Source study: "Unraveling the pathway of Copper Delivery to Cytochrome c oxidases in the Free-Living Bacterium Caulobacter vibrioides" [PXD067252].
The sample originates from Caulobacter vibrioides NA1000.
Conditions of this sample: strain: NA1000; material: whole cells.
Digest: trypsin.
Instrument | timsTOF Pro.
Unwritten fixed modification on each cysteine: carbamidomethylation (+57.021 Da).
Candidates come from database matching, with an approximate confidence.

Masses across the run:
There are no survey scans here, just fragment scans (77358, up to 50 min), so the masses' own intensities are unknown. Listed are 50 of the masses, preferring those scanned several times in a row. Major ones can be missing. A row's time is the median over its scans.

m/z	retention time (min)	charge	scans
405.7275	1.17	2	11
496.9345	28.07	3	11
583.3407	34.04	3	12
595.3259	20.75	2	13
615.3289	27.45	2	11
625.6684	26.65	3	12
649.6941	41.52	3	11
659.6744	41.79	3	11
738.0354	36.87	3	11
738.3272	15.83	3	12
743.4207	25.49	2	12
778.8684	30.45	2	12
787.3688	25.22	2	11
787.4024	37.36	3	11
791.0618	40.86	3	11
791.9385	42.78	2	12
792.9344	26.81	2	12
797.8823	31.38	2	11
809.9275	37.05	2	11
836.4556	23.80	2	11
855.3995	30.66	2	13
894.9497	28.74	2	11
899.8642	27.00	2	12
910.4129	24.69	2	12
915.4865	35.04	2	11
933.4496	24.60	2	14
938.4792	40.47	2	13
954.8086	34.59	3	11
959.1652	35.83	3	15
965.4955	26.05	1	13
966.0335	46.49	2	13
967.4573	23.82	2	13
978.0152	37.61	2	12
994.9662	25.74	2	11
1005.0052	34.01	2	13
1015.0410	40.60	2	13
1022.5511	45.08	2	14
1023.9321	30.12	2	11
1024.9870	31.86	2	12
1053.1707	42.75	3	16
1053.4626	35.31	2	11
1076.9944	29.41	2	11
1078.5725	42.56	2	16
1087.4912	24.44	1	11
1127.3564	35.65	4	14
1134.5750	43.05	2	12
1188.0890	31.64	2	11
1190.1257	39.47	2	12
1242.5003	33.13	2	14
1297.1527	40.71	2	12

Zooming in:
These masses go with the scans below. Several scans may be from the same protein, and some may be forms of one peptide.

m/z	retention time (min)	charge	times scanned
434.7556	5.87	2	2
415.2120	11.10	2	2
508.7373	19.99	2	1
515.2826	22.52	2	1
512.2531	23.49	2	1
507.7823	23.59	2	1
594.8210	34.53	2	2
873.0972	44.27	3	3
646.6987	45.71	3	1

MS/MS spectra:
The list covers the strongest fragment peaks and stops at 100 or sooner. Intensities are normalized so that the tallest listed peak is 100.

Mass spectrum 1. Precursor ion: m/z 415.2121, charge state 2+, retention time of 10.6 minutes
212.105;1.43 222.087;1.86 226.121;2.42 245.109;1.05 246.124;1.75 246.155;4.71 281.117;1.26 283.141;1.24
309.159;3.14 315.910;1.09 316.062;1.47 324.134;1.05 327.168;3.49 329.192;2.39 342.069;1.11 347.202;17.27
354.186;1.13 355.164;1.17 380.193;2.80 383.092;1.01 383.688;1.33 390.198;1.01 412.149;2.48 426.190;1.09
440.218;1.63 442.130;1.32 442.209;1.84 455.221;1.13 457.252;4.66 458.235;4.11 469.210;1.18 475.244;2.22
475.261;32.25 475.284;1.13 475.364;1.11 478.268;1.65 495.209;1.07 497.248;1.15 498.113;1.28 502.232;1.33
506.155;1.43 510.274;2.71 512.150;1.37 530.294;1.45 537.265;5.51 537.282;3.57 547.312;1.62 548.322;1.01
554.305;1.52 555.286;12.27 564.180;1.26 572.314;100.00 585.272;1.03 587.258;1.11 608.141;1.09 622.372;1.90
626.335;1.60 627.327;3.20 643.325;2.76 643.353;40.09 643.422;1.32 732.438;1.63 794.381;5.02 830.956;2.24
Peptide matches:
1. GEAPQTAR (confidence 99%)
Protein: Ribonuclease R (rnr, A0A0H3CAS2)
Fragment ions: 246.155 y2+ | 327.168 a4+ | 329.192 y3-H2O+ | 347.202 y3+ | 355.164 b4+ | 457.252 y4-H2O+ | 458.235 y4-NH3+ | 475.261 y4+ | 554.305 y5-H2O+ | 555.286 y5-NH3+ | 572.314 y5+ | 626.335 y6-NH3+ | 643.353 y6+

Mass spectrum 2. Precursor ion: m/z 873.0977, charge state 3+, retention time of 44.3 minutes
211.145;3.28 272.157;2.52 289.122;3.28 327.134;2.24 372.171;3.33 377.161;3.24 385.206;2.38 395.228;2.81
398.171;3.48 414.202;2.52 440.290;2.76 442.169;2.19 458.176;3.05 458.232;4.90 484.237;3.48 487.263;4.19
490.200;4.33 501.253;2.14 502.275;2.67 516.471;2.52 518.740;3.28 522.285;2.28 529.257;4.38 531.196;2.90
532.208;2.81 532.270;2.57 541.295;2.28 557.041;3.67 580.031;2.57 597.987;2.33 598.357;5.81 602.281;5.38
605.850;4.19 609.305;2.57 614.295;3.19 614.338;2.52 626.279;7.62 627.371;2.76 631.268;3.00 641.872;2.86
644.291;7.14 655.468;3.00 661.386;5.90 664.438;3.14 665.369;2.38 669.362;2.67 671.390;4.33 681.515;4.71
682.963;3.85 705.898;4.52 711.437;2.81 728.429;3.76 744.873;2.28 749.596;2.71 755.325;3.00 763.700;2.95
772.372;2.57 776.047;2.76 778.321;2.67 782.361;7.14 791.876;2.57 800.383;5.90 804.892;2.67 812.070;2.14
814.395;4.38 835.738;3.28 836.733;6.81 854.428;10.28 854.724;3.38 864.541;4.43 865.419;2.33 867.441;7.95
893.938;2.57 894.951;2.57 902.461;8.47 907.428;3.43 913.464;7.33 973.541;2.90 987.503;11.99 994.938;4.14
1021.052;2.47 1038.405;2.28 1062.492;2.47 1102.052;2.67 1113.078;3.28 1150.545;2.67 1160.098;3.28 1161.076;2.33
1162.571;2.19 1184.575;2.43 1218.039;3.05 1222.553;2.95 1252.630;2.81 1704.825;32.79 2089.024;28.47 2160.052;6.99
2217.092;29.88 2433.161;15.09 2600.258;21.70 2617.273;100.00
Peptide matches:
1. LADTGADGLVPVSSLGQEFFVHDDK (confidence 90%)
Protein: Ribonuclease R (rnr, A0A0H3CAS2)
Fragment ions: 272.157 a3+ | 372.171 y6-NH3++ | 377.161 y3+ | 385.206 int DGLV | 458.232 b5+ | 518.740 y8++ | 529.257 b6+ | 541.295 int PVSSLG | 602.281 y10-H2O++ | 626.279 b7-H2O+ | 644.291 b7+ | 814.395 b9+ | 893.938 y16-NH3++ | 902.461 y16++ | 907.428 y7+ | 913.464 b10+ | 987.503 y18++ | 1704.825 y15+ | 2089.024 y19+ | 2160.052 y20+ | 2217.092 y21+ | 2433.161 y23+ | 2617.273 parent+

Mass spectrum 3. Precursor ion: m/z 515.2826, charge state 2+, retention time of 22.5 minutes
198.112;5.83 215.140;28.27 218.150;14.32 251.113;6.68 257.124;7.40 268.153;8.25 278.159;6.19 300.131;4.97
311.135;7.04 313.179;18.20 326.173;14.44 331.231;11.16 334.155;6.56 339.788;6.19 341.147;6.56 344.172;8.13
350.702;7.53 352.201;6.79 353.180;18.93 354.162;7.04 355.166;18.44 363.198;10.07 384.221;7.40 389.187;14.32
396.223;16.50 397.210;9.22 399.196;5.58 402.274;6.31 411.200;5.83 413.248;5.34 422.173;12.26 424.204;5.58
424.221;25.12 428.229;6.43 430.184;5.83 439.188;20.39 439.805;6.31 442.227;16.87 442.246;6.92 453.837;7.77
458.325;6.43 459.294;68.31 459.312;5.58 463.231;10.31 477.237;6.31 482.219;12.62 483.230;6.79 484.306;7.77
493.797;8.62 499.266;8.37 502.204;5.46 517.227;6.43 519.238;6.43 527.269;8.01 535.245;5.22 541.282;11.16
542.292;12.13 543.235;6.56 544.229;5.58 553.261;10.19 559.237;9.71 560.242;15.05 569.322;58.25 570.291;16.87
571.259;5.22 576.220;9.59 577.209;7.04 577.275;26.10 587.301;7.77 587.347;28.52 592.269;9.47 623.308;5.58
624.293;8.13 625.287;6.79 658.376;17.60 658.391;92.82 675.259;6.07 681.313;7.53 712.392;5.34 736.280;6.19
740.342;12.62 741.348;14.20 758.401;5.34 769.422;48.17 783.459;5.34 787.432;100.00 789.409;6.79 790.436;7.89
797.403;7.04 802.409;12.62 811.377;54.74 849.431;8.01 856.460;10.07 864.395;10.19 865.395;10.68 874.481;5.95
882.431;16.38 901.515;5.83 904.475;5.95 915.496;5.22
Peptide matches:
1. ELEAQGALAK (confidence 99%)
Protein: Ribonuclease R (rnr, A0A0H3CAS2)
Fragment ions: 215.140 a2+ | 218.150 y2+ | 257.124 int AQG | 331.231 y3+ | 354.162 b3-H2O+ | 402.274 y4+ | 442.227 int LEAQ | 442.246 y9-NH3++ | 459.294 y5+ | 553.261 b5-H2O+ | 587.347 y6+ | 658.391 y7+ | 681.313 b7-H2O+ | 769.422 y8-H2O+ | 787.432 y8+
Probably co-isolated: FAAYNGQMK (2+), giving 463.231 y4+ | 577.275 y5+ | 740.342 y6+ | 811.377 y7+

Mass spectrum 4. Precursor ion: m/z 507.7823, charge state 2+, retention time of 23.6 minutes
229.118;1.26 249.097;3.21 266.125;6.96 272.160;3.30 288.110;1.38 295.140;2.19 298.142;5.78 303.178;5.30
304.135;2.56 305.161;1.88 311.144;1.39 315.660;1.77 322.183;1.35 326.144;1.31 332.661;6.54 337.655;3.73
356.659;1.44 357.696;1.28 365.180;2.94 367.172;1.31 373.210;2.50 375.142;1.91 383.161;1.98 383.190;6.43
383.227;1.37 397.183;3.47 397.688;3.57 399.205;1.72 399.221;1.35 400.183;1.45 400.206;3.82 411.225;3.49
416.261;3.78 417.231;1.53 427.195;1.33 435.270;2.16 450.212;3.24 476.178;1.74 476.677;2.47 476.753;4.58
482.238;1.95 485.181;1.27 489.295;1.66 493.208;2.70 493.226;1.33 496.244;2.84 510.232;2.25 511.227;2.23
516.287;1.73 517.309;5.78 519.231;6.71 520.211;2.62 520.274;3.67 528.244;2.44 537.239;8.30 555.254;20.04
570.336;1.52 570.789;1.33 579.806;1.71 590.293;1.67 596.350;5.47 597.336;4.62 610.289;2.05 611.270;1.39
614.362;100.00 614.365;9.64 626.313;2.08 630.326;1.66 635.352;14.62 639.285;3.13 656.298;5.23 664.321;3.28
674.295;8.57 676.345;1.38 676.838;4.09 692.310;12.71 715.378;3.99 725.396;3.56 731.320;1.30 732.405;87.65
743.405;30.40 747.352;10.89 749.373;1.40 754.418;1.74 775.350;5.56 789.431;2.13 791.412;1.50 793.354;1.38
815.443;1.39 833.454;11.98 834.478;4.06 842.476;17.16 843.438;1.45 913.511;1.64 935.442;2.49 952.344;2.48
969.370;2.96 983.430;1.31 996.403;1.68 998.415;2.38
Peptide matches:
1. TAVEPTLAGR (confidence 99%)
Protein: Ribonuclease R (rnr, A0A0H3CAS2)
Fragment ions: 272.160 b3+ | 303.178 y3+ | 383.190 b4-H2O+ | 383.227 int PTLA | 416.261 y4+ | 517.309 y5+ | 596.350 y6-H2O+ | 597.336 y6-NH3+ | 614.362 y6+ | 725.396 y7-H2O+ | 743.405 y7+ | 842.476 y8+ | 913.511 y9+

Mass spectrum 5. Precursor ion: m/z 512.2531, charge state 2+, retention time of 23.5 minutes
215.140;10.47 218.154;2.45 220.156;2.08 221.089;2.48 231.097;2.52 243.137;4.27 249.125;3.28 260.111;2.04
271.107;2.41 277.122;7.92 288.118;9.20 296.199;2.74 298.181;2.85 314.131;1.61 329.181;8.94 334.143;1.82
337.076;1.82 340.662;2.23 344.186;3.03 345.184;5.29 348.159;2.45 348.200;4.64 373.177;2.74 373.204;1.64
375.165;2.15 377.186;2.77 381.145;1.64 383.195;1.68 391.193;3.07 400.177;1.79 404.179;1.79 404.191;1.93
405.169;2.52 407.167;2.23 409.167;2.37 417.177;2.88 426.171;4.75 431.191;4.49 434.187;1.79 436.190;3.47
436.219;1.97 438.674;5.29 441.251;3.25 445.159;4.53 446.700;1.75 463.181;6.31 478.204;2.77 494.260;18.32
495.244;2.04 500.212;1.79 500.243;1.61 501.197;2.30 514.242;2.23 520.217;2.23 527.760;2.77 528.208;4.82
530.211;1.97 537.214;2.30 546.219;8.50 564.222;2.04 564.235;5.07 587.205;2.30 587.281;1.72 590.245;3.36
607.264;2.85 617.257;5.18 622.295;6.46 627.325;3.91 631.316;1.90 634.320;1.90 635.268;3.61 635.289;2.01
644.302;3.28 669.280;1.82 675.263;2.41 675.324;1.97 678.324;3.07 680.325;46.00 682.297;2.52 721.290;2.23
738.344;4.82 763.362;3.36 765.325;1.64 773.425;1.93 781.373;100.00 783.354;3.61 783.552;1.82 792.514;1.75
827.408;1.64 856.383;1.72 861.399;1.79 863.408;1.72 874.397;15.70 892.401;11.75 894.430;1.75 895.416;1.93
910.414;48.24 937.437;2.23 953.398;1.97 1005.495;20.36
Peptide matches:
1. LETGEFEAK (confidence 99%)
Protein: Ribonuclease R (rnr, A0A0H3CAS2)
Fragment ions: 215.140 a2+ | 218.154 y2+ | 231.097 int ET | 243.137 b2+ | 288.118 int ETG | 329.181 y3-H2O+ | 340.662 y6++ | 344.186 b3+ | 383.195 b4-H2O+ | 391.193 y7++ | 446.700 y8-H2O++ | 463.181 int GEFE | 494.260 y4+ | 680.325 y6+ | 763.362 y7-H2O+ | 781.373 y7+ | 892.401 y8-H2O+ | 910.414 y8+

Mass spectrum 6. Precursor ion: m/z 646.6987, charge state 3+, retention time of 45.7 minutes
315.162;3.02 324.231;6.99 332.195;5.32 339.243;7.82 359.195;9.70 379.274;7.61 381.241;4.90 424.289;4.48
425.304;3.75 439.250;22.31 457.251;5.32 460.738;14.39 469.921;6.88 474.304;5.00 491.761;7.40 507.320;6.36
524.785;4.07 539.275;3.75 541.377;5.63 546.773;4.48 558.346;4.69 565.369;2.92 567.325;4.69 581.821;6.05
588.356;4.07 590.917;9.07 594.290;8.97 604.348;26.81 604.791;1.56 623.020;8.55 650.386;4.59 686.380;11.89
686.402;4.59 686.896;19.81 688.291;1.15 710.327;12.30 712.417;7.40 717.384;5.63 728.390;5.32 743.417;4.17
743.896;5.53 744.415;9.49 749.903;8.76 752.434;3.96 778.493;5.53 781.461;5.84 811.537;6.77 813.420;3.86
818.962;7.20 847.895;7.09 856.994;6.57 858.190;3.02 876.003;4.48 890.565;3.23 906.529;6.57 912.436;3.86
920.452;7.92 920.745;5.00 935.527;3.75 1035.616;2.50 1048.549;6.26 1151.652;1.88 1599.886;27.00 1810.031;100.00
Peptide matches:
1. AGPLLDPILKPLWDAYR (confidence 99%)
Protein: Ribonuclease R (rnr, A0A0H3CAS2)
Fragment ions: 324.231 int PLL | 339.243 int LKP | 460.738 y7++ | 524.785 y8++ | 558.346 b11++ | 623.020 y16+++ | 686.402 y11++ | 710.327 y5+ | 743.896 y12++ | 856.994 y14++ | 920.452 y7+ | 1048.549 y8+ | 1599.886 y13+ | 1810.031 y15+

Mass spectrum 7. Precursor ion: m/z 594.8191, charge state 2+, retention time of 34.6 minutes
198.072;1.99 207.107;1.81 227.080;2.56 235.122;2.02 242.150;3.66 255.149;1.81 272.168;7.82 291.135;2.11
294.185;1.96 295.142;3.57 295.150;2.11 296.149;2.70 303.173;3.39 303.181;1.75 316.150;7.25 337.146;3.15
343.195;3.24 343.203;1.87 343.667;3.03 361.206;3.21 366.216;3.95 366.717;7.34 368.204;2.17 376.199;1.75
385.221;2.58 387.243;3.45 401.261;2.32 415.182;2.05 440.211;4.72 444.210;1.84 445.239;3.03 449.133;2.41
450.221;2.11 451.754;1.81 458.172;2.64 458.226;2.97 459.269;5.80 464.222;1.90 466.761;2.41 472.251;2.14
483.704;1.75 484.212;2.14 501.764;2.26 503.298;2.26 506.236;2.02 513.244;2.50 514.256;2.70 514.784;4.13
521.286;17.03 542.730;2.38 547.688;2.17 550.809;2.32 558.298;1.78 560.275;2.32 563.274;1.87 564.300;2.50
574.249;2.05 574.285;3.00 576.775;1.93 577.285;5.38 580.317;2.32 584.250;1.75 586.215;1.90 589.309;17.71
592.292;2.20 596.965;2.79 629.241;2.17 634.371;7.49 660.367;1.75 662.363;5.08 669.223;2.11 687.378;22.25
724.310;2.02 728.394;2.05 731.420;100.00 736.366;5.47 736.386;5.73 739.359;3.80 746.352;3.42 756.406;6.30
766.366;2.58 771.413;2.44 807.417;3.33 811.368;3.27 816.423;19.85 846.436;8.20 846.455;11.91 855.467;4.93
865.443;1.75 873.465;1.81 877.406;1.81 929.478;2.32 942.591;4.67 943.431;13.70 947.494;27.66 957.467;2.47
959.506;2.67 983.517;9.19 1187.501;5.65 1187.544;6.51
Peptide matches:
1. AAVTDPLFAQR (confidence 99%)
Protein: Uncharacterized protein (CCNA_03888, A0A0H3ICY1)
Fragment ions: 242.150 b3+ | 303.181 y2+ | 316.150 int VTD | 343.195 b4+ | 366.216 y6++ | 440.211 b5-H2O+ | 458.226 b5+ | 514.784 y9-H2O++ | 521.286 y4+ | 634.371 y5+ | 731.420 y6+ | 846.455 y7+ | 929.478 y8-H2O+ | 947.494 y8+

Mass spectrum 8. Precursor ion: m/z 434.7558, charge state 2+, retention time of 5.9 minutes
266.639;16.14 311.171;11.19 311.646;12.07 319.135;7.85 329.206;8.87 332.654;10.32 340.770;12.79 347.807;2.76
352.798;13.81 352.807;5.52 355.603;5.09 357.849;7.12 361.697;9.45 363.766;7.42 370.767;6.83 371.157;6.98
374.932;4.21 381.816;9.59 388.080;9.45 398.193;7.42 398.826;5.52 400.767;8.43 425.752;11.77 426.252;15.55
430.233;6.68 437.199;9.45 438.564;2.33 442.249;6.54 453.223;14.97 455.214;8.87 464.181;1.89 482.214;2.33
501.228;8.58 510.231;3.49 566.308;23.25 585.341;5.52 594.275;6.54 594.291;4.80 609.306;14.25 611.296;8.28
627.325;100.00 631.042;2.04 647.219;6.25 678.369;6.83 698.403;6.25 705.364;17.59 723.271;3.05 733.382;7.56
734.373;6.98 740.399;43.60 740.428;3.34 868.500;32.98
Peptide matches:
1. KLGQSAHK (confidence 95%)
Protein: Ribonuclease R (rnr, A0A0H3CAS2)
Fragment ions: 361.697 b7++ | 425.752 parent-H2O++ | 442.249 y4+ | 585.341 b6+ | 609.306 y6-H2O+ | 627.325 y6+ | 705.364 b7-NH3+ | 740.399 y7+ | 868.500 parent+

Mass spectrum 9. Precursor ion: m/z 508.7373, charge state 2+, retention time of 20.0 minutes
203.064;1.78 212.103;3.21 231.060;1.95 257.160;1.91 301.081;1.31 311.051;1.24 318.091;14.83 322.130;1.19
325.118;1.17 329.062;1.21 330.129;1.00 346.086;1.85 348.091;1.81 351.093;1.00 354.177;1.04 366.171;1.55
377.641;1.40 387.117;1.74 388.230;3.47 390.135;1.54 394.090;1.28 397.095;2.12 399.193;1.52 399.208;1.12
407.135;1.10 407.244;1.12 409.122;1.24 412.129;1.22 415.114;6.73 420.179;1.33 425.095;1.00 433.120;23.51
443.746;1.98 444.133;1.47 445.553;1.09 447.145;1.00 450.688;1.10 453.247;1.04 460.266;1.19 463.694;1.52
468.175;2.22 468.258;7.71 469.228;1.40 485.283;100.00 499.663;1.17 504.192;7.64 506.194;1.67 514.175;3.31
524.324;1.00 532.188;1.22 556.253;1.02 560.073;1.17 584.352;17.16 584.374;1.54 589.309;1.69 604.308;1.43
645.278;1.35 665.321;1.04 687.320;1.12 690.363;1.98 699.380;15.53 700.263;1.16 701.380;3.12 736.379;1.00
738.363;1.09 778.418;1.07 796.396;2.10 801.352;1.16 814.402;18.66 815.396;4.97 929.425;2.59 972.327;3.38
Peptide matches:
1. SDDDVPNVR (confidence 99%)
Protein: Ribonuclease R (rnr, A0A0H3CAS2)
Fragment ions: 203.064 b2+ | 212.103 int PN | 231.060 int DD | 257.160 y2-NH3+ | 318.091 b3+ | 330.129 int DDV | 346.086 int DDD | 388.230 y3+ | 399.193 y7-NH3++ | 415.114 b4-H2O+ | 433.120 b4+ | 468.258 y4-NH3+ | 485.283 y4+ | 504.192 a5+ | 514.175 b5-H2O+ | 532.188 b5+ | 584.352 y5+ | 699.380 y6+ | 796.396 y7-H2O+ | 814.402 y7+ | 929.425 y8+

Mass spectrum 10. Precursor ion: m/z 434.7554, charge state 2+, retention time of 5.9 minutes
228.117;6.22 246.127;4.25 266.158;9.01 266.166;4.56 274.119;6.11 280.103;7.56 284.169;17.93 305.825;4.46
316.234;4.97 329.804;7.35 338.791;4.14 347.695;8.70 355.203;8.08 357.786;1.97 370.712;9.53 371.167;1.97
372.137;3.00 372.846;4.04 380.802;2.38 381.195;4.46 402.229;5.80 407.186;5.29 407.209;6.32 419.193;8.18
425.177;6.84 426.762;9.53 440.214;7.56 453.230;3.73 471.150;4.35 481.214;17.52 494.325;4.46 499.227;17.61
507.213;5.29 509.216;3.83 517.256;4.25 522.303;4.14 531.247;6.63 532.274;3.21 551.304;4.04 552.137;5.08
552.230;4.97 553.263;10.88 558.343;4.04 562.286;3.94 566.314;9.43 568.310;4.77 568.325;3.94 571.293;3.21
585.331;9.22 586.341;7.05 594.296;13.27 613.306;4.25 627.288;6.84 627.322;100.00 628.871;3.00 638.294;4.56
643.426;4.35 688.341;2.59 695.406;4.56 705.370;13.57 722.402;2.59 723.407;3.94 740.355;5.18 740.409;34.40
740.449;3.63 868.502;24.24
Same precursor as scan 8 and at about the same time. Shared peaks include that scan's b6+, y6+ and y7+.
Peptide matches:
1. KLGQSAHK (confidence 98%)
Protein: Ribonuclease R (rnr, A0A0H3CAS2)
Fragment ions: 284.169 y2+ | 355.203 y3+ | 370.712 y7++ | 553.263 y5-NH3+ | 568.310 b6-NH3+ | 585.331 b6+ | 627.322 y6+ | 705.370 b7-NH3+ | 722.402 b7+ | 740.409 y7+ | 868.502 parent+

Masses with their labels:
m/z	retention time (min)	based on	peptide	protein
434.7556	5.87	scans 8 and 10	KLGQSAHK	rnr
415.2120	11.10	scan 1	GEAPQTAR	rnr
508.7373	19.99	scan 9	SDDDVPNVR	rnr
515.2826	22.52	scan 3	ELEAQGALAK	rnr
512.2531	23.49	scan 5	LETGEFEAK	rnr
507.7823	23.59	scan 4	TAVEPTLAGR	rnr
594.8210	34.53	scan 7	AAVTDPLFAQR	Uncharacterized protein (A0A0H3ICY1)
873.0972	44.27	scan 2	LADTGADGLVPVSSLGQEFFVHDDK	rnr
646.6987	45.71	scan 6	AGPLLDPILKPLWDAYR	rnr

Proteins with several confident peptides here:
- Scans 1, 2, 3, 4, 5, 6, 8, 9 and 10: 8 peptides of Ribonuclease R (rnr, A0A0H3CAS2). These scans cover residues 59-68, 104-112, 138-146, 150-157, 253-262, 404-420, 515-522 and 659-683 of its 760 residues.